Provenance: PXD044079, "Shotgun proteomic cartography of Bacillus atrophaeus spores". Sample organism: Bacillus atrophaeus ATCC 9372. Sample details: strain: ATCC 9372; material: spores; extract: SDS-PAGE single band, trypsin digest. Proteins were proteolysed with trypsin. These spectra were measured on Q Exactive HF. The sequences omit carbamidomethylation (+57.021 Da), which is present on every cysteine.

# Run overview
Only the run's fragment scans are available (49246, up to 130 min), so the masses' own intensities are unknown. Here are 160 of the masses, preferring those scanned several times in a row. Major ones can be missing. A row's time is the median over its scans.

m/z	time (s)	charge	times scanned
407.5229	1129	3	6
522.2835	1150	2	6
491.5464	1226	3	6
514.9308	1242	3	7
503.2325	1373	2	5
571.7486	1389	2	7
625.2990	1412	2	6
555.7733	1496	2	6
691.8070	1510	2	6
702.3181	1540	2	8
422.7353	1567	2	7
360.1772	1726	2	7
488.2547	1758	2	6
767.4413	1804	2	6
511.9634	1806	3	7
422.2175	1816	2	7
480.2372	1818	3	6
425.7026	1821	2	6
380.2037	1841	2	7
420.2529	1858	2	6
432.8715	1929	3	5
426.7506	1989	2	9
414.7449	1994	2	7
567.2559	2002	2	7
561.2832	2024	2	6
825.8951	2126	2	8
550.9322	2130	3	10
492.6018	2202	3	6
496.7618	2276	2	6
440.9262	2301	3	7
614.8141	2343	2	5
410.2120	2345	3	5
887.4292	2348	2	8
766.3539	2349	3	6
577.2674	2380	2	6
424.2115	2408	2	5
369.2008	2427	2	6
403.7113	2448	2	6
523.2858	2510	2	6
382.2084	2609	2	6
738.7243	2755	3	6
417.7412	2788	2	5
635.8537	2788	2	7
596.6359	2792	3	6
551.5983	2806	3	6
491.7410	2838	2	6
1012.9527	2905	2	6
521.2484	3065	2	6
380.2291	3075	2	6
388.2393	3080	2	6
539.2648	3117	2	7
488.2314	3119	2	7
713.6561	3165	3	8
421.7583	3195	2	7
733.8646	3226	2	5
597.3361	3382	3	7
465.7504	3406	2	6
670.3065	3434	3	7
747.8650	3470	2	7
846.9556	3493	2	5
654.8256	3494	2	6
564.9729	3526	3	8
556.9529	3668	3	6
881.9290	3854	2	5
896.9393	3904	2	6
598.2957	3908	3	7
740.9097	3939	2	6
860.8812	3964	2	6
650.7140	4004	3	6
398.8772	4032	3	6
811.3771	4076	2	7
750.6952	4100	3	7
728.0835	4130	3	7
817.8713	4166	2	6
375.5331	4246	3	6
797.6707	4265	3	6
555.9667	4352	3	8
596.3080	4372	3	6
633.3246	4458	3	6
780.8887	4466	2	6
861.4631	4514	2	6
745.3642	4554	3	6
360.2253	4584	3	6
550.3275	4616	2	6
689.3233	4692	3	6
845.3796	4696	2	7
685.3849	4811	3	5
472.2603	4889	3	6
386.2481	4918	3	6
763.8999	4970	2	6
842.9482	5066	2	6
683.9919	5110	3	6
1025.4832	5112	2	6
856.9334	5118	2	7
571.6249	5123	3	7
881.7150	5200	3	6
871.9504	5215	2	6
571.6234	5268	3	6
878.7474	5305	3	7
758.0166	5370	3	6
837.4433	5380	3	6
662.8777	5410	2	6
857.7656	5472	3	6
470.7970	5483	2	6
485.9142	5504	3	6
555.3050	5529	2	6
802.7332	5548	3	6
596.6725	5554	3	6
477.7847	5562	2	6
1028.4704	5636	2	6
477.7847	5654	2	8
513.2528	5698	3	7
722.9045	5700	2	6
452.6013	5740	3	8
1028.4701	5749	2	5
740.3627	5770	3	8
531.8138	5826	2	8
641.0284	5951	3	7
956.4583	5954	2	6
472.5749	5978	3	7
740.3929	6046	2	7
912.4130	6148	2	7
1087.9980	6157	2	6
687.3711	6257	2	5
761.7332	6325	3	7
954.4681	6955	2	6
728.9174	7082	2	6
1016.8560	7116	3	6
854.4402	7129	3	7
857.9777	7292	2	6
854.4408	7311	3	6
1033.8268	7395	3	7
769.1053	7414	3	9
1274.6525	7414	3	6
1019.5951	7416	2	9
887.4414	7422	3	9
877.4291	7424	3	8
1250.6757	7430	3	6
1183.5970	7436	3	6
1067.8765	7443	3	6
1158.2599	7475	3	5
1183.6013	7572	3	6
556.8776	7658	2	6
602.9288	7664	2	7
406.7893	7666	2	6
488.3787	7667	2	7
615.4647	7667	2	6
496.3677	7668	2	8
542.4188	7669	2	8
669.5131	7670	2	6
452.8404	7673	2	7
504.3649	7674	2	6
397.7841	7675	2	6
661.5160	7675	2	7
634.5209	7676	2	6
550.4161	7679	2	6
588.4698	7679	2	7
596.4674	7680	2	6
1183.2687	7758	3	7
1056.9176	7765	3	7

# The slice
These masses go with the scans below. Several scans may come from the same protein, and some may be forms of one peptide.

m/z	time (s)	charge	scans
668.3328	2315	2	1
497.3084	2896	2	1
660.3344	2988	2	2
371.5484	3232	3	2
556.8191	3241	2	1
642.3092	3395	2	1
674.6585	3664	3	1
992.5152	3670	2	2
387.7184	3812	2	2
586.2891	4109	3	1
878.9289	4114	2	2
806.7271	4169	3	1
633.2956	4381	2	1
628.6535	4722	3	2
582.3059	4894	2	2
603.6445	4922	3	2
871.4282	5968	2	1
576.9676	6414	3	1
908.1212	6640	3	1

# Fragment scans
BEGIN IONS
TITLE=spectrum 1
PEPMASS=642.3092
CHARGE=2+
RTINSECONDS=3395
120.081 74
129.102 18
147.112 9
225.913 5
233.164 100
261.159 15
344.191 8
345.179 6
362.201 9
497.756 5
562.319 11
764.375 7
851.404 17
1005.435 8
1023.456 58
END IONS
Ranked matches:
1. FLGDSSDSIQSK (prob. 99%)
Marked peaks: 147.11 y1 | 362.20 y3 | 562.32 y5 | 764.38 y7 | 851.40 y8 | 1023.46 y10 | 261.16 b2 | 129.10 y1-H2O | 344.19 y3-H2O | 345.18 y3-NH3 | 233.16 a2 | 120.08 immonium F

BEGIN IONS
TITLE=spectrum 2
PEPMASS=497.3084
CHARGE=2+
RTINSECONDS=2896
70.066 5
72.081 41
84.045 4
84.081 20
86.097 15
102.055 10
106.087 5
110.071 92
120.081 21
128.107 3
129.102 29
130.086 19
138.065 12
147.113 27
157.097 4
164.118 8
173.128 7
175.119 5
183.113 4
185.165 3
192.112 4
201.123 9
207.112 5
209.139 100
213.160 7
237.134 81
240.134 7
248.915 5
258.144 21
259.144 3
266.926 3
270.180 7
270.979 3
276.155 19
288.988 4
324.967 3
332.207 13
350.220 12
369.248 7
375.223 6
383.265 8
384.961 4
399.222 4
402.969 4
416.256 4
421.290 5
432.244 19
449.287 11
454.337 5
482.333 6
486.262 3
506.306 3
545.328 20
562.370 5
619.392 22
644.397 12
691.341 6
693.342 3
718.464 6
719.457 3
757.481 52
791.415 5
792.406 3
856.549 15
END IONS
Ranked matches:
1. HVLVIGVEK (prob. 99%)
Marked peaks: 147.11 y1 | 276.16 y2 | 375.22 y3 | 432.24 y4 | 545.33 y5 | 644.40 y6 | 757.48 y7 | 856.55 y8 | 237.13 b2 | 350.22 b3 | 449.29 b4 | 562.37 b5 | 619.39 b6 | 718.46 b7 | 129.10 y1-H2O | 130.09 y1-NH3 | 258.14 y2-H2O | 332.21 b3-H2O | 209.14 a2 | 421.29 a4 | 157.10 int(GV) | 185.17 int(VL-CO) | 213.16 int(VL) | 270.18 int(VIG) | 369.25 int(VIGV) | 383.27 int(LVIG) | 399.22 int(IGVE) | 72.08 immonium V | 84.05 immonium E-H2O | 84.08 immonium K-NH3 | 86.10 immonium L/I | 102.06 immonium E | 110.07 immonium H

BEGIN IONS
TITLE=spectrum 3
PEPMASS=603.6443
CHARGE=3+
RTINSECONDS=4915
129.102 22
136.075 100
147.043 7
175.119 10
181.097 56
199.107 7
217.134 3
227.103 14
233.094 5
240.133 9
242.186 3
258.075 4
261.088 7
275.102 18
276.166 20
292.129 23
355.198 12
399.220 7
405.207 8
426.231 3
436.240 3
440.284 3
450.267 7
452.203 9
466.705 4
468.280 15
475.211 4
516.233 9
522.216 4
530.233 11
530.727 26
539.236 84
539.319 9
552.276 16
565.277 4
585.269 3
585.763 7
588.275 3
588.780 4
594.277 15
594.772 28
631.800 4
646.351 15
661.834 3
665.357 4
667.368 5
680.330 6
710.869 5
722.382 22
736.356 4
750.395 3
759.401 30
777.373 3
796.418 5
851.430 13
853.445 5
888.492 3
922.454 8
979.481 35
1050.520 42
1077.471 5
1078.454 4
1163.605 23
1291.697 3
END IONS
Ranked matches:
1. YQPEKLAGAEGLFETR (prob. 99%)
Marked peaks: 175.12 y1 | 276.17 y2 | 405.21 y3 | 552.28 y4 | 665.36 y5 | 722.38 y6 | 851.43 y7 | 922.45 y8 | 979.48 y9 | 1050.52 y10 | 1163.61 y11 | 1291.70 y12 | 646.35 y12++ | 710.87 y13++ | 292.13 b2 | 759.40 b6 | 750.40 y14-H2O++ | 275.10 b2-NH3 | 199.11 int(PE-CO) | 227.10 int(PE) | 242.19 int(KL) | 355.20 int(PEK) | 468.28 int(PEKL) | 539.32 int(PEKLA) | 136.08 immonium Y

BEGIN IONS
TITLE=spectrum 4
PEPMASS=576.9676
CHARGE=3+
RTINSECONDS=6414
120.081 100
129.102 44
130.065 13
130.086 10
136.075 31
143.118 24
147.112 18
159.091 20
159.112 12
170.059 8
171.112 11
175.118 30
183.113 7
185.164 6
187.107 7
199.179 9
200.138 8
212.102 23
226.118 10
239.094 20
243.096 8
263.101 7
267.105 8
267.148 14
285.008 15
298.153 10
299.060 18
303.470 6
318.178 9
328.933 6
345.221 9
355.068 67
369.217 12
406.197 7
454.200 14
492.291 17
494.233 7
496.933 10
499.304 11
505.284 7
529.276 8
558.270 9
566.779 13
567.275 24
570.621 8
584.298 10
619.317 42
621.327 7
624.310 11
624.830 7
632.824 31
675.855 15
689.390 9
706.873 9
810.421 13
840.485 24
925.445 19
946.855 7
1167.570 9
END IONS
Ranked matches:
1. GLFFPNKDNGFFAVR (prob. 99%)
Marked peaks: 175.12 y1 | 345.22 y3 | 492.29 y4 | 810.42 y7 | 925.45 y8 | 1167.57 y10 | 584.30 y10++ | 632.82 y11++ | 171.11 b2 | 318.18 b3 | 624.31 y11-NH3++ | 143.12 a2 | 120.08 immonium F

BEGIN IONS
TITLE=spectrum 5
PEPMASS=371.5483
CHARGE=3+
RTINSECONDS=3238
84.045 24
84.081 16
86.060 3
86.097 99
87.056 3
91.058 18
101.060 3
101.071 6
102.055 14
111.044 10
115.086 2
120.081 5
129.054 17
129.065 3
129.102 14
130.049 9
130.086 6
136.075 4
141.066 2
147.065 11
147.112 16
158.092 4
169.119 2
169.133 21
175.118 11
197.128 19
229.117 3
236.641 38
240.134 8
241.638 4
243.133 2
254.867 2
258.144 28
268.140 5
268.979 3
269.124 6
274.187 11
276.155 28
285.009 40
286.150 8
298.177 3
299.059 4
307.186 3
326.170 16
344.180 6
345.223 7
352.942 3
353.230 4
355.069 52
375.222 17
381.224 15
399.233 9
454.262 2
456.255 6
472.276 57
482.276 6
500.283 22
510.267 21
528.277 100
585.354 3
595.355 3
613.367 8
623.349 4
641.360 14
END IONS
Ranked matches:
1. ERLELPVEK (prob. 99%)
Marked peaks: 147.11 y1 | 276.16 y2 | 375.22 y3 | 472.28 y4 | 236.64 y4++ | 585.35 y5 | 286.15 b2 | 399.23 b3 | 528.28 b4 | 641.36 b5 | 129.10 y1-H2O | 130.09 y1-NH3 | 258.14 y2-H2O | 454.26 y4-H2O | 268.14 b2-H2O | 269.12 b2-NH3 | 381.22 b3-H2O | 510.27 b4-H2O | 623.35 b5-H2O | 102.06 a1 | 500.28 a4 | 613.37 a5 | 169.13 int(PV-CO) | 197.13 int(PV) | 229.12 int(VE) | 243.13 int(LE) | 326.17 int(PVE) | 84.05 immonium E-H2O | 84.08 immonium K-NH3 | 86.10 immonium L/I

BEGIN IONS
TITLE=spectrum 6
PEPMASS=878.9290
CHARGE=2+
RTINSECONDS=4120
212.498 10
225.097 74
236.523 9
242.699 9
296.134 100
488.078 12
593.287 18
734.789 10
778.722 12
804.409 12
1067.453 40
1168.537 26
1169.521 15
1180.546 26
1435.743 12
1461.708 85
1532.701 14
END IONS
Ranked matches:
1. SHAPLAIGGFTDANEEK (prob. 90%)
Marked peaks: 1067.45 y10 | 1180.55 y11 | 1461.71 y14 | 225.10 b2 | 296.13 b3

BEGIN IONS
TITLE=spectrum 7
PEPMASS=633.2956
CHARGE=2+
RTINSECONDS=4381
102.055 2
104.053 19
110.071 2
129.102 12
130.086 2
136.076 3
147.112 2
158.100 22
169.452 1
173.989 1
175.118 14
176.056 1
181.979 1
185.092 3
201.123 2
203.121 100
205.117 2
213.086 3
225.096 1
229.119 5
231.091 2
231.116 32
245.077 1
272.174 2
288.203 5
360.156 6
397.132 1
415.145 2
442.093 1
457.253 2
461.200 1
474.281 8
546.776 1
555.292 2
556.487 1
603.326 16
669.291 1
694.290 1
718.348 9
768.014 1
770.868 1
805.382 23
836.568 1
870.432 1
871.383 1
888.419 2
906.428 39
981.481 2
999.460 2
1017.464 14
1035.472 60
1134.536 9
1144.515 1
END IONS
Ranked matches:
1. MVETSDEWIR (prob. 99%)
Marked peaks: 175.12 y1 | 288.20 y2 | 474.28 y3 | 603.33 y4 | 718.35 y5 | 805.38 y6 | 906.43 y7 | 1035.47 y8 | 1134.54 y9 | 231.12 b2 | 360.16 b3 | 461.20 b4 | 457.25 y3-NH3 | 888.42 y7-H2O | 1017.46 y8-H2O | 203.12 a2 | 201.12 int(VE-CO) | 229.12 int(VE) | 245.08 int(DE) | 102.06 immonium E | 104.05 immonium M

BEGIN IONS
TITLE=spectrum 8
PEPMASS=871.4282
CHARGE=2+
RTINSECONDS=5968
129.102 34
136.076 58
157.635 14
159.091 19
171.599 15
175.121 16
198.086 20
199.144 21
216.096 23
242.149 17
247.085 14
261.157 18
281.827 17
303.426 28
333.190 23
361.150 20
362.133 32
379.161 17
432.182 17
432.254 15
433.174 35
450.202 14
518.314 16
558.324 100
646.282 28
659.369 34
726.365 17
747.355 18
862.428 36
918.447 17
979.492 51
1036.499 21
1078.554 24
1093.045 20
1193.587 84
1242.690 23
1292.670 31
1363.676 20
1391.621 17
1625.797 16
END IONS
Ranked matches:
1. QSYAVDVGYNQLAWK (prob. 99%)
Marked peaks: 333.19 y2 | 979.49 y8 | 1078.55 y9 | 1193.59 y10 | 1292.67 y11 | 1363.68 y12 | 216.10 b2 | 379.16 b3 | 450.20 b4 | 129.10 y1-H2O | 198.09 b2-H2O | 361.15 b3-H2O | 362.13 b3-NH3 | 432.18 b4-H2O | 433.17 b4-NH3 | 646.28 b6-H2O | 862.43 prec-H2O++ | 242.15 int(QL) | 136.08 immonium Y | 159.09 immonium W

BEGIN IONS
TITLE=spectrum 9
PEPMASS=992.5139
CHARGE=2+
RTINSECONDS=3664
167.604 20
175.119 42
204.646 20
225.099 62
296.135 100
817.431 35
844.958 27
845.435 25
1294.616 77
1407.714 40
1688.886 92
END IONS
Relative to scan 6, the neutral mass is about 227.17 Da heavier. Shared peaks include that scan's b2 and b3. Moved by the same mass: scan 6's y10 to 1294.62 (y12 here), y11 to 1407.71 (y13 here), y14 to 1688.89 (y16 here).
Ranked matches:
1. SHAPLAIGGFTDANEEKVK (prob. 90%)
Marked peaks: 1294.62 y12 | 1407.71 y13 | 1688.89 y16 | 225.10 b2 | 296.14 b3

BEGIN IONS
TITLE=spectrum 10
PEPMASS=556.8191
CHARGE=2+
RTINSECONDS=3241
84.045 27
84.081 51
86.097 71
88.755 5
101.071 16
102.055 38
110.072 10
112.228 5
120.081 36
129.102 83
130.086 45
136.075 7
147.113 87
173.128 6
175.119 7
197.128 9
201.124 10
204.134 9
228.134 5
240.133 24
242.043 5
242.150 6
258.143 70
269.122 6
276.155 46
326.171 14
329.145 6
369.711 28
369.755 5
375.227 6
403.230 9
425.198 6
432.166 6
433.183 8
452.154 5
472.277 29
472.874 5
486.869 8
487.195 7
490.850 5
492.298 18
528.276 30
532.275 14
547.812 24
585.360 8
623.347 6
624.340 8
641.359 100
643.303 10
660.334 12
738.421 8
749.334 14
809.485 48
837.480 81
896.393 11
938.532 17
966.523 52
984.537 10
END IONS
Same neutral mass as scan 5, at another charge and at about the same time. The peaks in common include that scan's b4, b5, y1, y2, y3, y4 and y5.
Ranked matches:
1. ERLELPVEK (prob. 99%)
Marked peaks: 147.11 y1 | 276.16 y2 | 375.23 y3 | 472.28 y4 | 585.36 y5 | 492.30 y8++ | 528.28 b4 | 641.36 b5 | 738.42 b6 | 369.71 b6++ | 837.48 b7 | 966.52 b8 | 129.10 y1-H2O | 130.09 y1-NH3 | 258.14 y2-H2O | 269.12 b2-NH3 | 623.35 b5-H2O | 624.34 b5-NH3 | 102.06 a1 | 809.49 a7 | 938.53 a8 | 547.81 prec-H2O++ | 197.13 int(PV) | 326.17 int(PVE) | 84.05 immonium E-H2O | 84.08 immonium K-NH3 | 86.10 immonium L/I
Probably co-isolated: SSSKTEEFLQEAQGK (3+), giving 204.13 y2 | 403.23 y4 | 532.28 y5 | 660.33 y6 | 749.33 b7 | 896.39 b8

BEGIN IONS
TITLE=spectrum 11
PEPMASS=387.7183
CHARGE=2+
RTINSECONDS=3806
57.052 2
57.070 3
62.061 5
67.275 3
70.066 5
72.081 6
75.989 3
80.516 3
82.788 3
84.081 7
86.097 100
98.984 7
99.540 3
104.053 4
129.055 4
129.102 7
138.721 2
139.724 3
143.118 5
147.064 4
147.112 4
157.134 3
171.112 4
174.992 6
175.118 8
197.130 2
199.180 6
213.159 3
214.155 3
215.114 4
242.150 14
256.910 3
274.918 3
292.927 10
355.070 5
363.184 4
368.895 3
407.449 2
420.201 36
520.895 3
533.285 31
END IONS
Ranked matches:
1. AGILGMGR (prob. 98%)
Marked peaks: 175.12 y1 | 363.18 y3 | 420.20 y4 | 533.29 y5 | 242.15 b3 | 215.11 y2-NH3 | 214.16 a3 | 143.12 int(GI-CO) | 171.11 int(GI) | 86.10 immonium L/I | 104.05 immonium M

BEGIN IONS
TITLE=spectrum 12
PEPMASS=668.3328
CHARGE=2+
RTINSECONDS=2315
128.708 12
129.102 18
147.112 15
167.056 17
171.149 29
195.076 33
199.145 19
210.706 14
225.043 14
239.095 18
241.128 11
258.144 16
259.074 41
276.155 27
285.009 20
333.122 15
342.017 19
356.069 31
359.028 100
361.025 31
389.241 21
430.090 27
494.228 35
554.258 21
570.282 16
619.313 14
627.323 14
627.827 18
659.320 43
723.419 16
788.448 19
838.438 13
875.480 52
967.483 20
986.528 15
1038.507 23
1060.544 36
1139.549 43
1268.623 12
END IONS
Ranked matches:
1. QM(+15.99)GQSSVNVIEK (prob. 99%)
Marked peaks: 147.11 y1 | 276.16 y2 | 389.24 y3 | 788.45 y7 | 875.48 y8 | 333.12 b3 | 129.10 y1-H2O | 258.14 y2-H2O | 259.07 b2-NH3 | 659.32 prec-H2O++

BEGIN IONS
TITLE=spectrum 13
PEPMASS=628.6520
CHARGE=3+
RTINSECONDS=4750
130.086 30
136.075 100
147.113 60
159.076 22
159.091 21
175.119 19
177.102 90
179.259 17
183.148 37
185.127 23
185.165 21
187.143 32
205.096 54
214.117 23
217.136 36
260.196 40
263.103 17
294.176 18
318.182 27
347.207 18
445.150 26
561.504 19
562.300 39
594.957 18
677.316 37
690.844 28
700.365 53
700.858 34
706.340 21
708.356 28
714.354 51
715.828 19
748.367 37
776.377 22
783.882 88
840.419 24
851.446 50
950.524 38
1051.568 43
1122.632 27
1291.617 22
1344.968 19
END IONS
Ranked matches:
1. GFIADEEATVYKGQDLK (prob. 99%)
Marked peaks: 147.11 y1 | 260.20 y2 | 851.45 y7 | 950.52 y8 | 1051.57 y9 | 1122.63 y10 | 690.84 y12++ | 748.37 y13++ | 783.88 y14++ | 840.42 y15++ | 205.10 b2 | 318.18 b3 | 130.09 y1-NH3 | 177.10 a2 | 185.13 int(IA) | 136.08 immonium Y

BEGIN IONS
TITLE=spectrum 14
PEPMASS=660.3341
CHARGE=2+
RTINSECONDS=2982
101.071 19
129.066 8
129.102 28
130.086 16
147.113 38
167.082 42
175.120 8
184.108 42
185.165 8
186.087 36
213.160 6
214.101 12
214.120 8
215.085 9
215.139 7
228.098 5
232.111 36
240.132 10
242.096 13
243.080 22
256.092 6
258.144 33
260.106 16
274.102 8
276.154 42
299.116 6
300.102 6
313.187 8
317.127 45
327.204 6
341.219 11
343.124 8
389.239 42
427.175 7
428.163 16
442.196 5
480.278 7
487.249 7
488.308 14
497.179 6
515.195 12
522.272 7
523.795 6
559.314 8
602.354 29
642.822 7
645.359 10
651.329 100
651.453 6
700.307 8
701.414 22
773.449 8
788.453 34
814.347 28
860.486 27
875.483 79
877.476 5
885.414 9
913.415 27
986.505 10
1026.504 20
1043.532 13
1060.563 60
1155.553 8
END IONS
Compared with scan 12, this peptide measures about 16.00 Da lighter. The peaks in common include that scan's y1, y2, y3, y7 and y8. Shifted by that mass: that scan's b3 to 317.13.
Ranked matches:
1. QMGQSSVNVIEK (prob. 99%)
Marked peaks: 147.11 y1 | 276.15 y2 | 389.24 y3 | 488.31 y4 | 602.35 y5 | 701.41 y6 | 788.45 y7 | 875.48 y8 | 1060.56 y10 | 260.11 b2 | 317.13 b3 | 129.10 y1-H2O | 130.09 y1-NH3 | 258.14 y2-H2O | 986.51 y9-NH3 | 1043.53 y10-NH3 | 522.27 y10-NH3++ | 242.10 b2-H2O | 243.08 b2-NH3 | 299.12 b3-H2O | 300.10 b3-NH3 | 427.18 b4-H2O | 428.16 b4-NH3 | 515.20 b5-NH3 | 700.31 b7-H2O | 814.35 b8-H2O | 913.42 b9-H2O | 1026.50 b10-H2O | 1155.55 b11-H2O | 101.07 a1 | 232.11 a2 | 651.33 prec-H2O++ | 185.17 int(VI-CO) | 186.09 int(GQ) | 213.16 int(VI) | 214.12 int(VN) | 313.19 int(VNV) | 327.20 int(NVI)

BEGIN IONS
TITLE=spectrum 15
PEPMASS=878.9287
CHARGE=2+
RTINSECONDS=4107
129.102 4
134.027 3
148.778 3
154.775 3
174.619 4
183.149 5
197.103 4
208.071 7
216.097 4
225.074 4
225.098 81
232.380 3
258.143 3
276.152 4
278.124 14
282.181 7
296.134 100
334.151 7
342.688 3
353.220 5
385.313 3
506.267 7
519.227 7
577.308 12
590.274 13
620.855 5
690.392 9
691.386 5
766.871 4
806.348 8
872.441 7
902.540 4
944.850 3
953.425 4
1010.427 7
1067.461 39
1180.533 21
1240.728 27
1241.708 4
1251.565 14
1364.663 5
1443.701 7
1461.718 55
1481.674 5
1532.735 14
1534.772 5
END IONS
The same precursor as scan 6 and at about the same time. Shared peaks include that scan's b2, b3, y10, y11 and y14.
Ranked matches:
1. SHAPLAIGGFTDANEEK (prob. 99%)
Marked peaks: 276.15 y2 | 590.27 y5 | 806.35 y7 | 953.43 y8 | 1010.43 y9 | 1067.46 y10 | 1180.53 y11 | 1251.57 y12 | 1364.66 y13 | 1461.72 y14 | 1532.74 y15 | 766.87 y15++ | 225.10 b2 | 296.13 b3 | 506.27 b5 | 577.31 b6 | 690.39 b7 | 1481.67 b15 | 129.10 y1-H2O | 258.14 y2-H2O | 1443.70 y14-H2O | 278.12 b3-H2O | 197.10 a2 | 282.18 int(APL)

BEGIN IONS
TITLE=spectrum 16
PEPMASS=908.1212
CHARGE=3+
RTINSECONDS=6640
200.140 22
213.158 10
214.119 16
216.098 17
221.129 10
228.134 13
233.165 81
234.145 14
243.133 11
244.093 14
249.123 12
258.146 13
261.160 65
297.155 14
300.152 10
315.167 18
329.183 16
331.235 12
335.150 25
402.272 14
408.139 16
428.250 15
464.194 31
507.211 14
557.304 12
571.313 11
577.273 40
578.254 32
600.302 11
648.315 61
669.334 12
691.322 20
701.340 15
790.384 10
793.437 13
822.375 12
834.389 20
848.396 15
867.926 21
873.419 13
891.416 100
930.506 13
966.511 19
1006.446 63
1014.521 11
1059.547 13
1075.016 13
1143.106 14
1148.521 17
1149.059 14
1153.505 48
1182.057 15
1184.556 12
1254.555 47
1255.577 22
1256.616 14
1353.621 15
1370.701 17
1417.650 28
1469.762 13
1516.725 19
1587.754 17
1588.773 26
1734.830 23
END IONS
Ranked matches:
1. FLVNTADQVFAVDNEEHTLTLMSK (prob. 90%)
Marked peaks: 234.15 y2 | 793.44 y7 | 930.51 y8 | 1059.55 y9 | 1417.65 y12 | 1516.73 y13 | 1587.75 y14 | 1734.83 y15 | 867.93 y15++ | 1182.06 y21++ | 261.16 b2 | 557.30 b5-H2O | 233.17 a2 | 297.16 int(VNT-H2O) | 315.17 int(VNT) | 428.25 int(LVNT)

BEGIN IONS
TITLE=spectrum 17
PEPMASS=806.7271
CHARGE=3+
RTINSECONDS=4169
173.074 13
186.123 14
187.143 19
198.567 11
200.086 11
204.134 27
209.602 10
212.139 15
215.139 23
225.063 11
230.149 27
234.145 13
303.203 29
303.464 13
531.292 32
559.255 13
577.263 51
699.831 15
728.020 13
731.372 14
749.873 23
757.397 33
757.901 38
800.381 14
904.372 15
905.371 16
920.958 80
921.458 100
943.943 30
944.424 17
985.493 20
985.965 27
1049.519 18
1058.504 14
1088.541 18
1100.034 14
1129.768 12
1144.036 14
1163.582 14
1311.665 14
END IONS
Ranked matches: no reliable match
Some peaks fit a peptide that may have been co-isolated: MSTKEPDDTPVRLTDEAPMVGK (3+), giving 204.13 y2 | 303.20 y3 | 531.29 y5 | 577.26 b5 | 731.37 y7 | 904.37 b8

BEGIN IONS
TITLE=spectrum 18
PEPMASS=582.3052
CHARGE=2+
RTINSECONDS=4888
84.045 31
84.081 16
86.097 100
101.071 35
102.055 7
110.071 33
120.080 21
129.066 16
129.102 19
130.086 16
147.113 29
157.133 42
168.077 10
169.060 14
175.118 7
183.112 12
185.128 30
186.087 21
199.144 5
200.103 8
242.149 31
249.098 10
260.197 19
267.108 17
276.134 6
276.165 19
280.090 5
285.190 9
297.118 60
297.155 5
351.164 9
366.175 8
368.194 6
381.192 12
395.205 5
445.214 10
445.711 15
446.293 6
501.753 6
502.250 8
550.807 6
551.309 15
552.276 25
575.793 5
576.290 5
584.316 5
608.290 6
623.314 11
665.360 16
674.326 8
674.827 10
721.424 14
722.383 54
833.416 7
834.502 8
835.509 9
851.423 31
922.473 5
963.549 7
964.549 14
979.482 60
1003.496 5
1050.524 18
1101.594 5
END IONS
Compared with scan 3, this peptide measures about 645.32 Da lighter. The peaks in common include scan 3's y1, y2, y4, y5, y6, y7, y9 and y10.
Ranked matches:
1. LAGAEGLFETR (prob. 99%)
Marked peaks: 175.12 y1 | 276.17 y2 | 552.28 y4 | 665.36 y5 | 722.38 y6 | 851.42 y7 | 979.48 y9 | 1050.52 y10 | 185.13 b2 | 242.15 b3 | 833.42 y7-H2O | 157.13 a2 | 101.07 int(AG-CO) | 129.07 int(AG) | 200.10 int(AGA) | 84.05 immonium E-H2O | 86.10 immonium L/I | 102.06 immonium E | 120.08 immonium F
Probably co-isolated: QGQVVEHEIFQSVIK (3+), giving 147.11 y1 | 186.09 b2 | 260.20 y2 | 446.29 y4 | 721.42 y6 | 834.50 y7 | 963.55 y8

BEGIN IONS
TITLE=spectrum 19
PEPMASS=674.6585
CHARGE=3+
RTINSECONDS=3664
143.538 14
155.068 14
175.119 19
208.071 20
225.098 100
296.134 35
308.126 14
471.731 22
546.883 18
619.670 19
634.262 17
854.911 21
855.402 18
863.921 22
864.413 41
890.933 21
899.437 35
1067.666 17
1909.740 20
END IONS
Ranked matches:
1. SHAPLAIGGFTDANEEKVK with a calcium ion in place of two protons (+37.947 Da); the site is not settled (prob. 40%)
Marked peaks: 863.92 y16++ | 899.44 y17++ | 225.10 b2 | 296.13 b3 | 854.91 y16-H2O++ | 890.93 y17-NH3++

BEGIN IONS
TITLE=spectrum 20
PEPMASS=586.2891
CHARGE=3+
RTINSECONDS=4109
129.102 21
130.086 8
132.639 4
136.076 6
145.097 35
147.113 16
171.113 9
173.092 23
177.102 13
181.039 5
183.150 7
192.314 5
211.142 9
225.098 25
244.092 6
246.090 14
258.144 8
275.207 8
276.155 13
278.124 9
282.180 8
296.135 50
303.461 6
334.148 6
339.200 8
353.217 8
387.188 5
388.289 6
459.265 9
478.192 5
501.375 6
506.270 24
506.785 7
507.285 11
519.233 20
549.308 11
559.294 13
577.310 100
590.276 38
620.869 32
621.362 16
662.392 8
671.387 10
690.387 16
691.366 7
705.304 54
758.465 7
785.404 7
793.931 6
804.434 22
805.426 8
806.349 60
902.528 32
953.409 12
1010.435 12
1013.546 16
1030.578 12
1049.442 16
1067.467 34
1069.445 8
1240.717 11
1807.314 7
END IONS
The same neutral mass as scan 6, in a different charge state and at about the same time. Recurring here: scan 6's b2, b3 and y10.
Ranked matches:
1. SHAPLAIGGFTDANEEK (prob. 99%)
Marked peaks: 147.11 y1 | 276.16 y2 | 519.23 y4 | 590.28 y5 | 705.30 y6 | 806.35 y7 | 953.41 y8 | 1010.44 y9 | 1067.47 y10 | 225.10 b2 | 296.14 b3 | 506.27 b5 | 577.31 b6 | 690.39 b7 | 804.43 b9 | 129.10 y1-H2O | 130.09 y1-NH3 | 258.14 y2-H2O | 387.19 y3-H2O | 1049.44 y10-H2O | 278.12 b3-H2O | 559.29 b6-H2O | 662.39 a7 | 171.11 int(IG) | 183.15 int(PL-CO) | 211.14 int(PL) | 244.09 int(NE) | 282.18 int(APL) | 353.22 int(APLA)
Probably co-isolated: TAMNTPIQGSAADIIKK (3+), giving 173.09 b2 | 275.21 y2 | 388.29 y3 | 501.38 y4 | 902.53 y9 | 1240.72 y12

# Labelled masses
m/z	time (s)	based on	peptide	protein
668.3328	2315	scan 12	QM(+15.99)GQSSVNVIEK	fabH
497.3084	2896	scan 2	HVLVIGVEK	fabH
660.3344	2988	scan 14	QMGQSSVNVIEK	fabH
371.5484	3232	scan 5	ERLELPVEK	fabH
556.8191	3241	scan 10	ERLELPVEK	fabH
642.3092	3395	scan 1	FLGDSSDSIQSK	ATP-binding teichoic acid transporter component (A0ABN3ZIT1)
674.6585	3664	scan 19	SHAPLAIGGFTDANEEKVK with a calcium ion in place of two protons (+37.947 Da) (unlocalised) (only a guess)	YthA (A0ABM5M0K8), if the peptide is right
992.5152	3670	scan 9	SHAPLAIGGFTDANEEKVK	YthA (A0ABM5M0K8)
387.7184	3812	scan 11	AGILGMGR	fabH
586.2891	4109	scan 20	SHAPLAIGGFTDANEEK	YthA (A0ABM5M0K8)
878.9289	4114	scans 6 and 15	SHAPLAIGGFTDANEEK	YthA (A0ABM5M0K8)
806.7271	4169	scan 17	not assigned	-
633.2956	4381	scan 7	MVETSDEWIR	fabH
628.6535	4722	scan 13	GFIADEEATVYKGQDLK	ATP-binding teichoic acid transporter component (A0ABN3ZIT1)
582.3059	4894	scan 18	LAGAEGLFETR	YthA (A0ABM5M0K8)
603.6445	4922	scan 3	YQPEKLAGAEGLFETR	YthA (A0ABM5M0K8)
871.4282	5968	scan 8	QSYAVDVGYNQLAWK	Methyltransferase with RNA binding domain (A0ABM5LYP9)
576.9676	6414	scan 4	GLFFPNKDNGFFAVR	a variant or close relative of ATP-binding teichoic acid transporter component (A0ABN3ZIT1)
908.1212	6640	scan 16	FLVNTADQVFAVDNEEHTLTLMSK	ATP-binding teichoic acid transporter component (A0ABN3ZIT1)

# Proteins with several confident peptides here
- Scans 1, 4, 13 and 16: 4 peptides of ATP-binding teichoic acid transporter component (BATR1942_19690, A0ABN3ZIT1) or of its close relatives.
- Scans 2, 5, 7, 10, 11, 12 and 14: 5 peptides of Beta-ketoacyl-[acyl-carrier-protein] synthase III (fabH, A0ABM5LV42). These scans cover residues 3-10, 25-34, 133-141, 212-223 and 249-257 of its 312 residues.
- Scans 3, 6, 9, 15, 18 and 20: 4 peptides of YthA (BATR1942_13150, A0ABM5M0K8). These scans cover residues 248-282 of its 443 residues. Scan 19 may belong here too.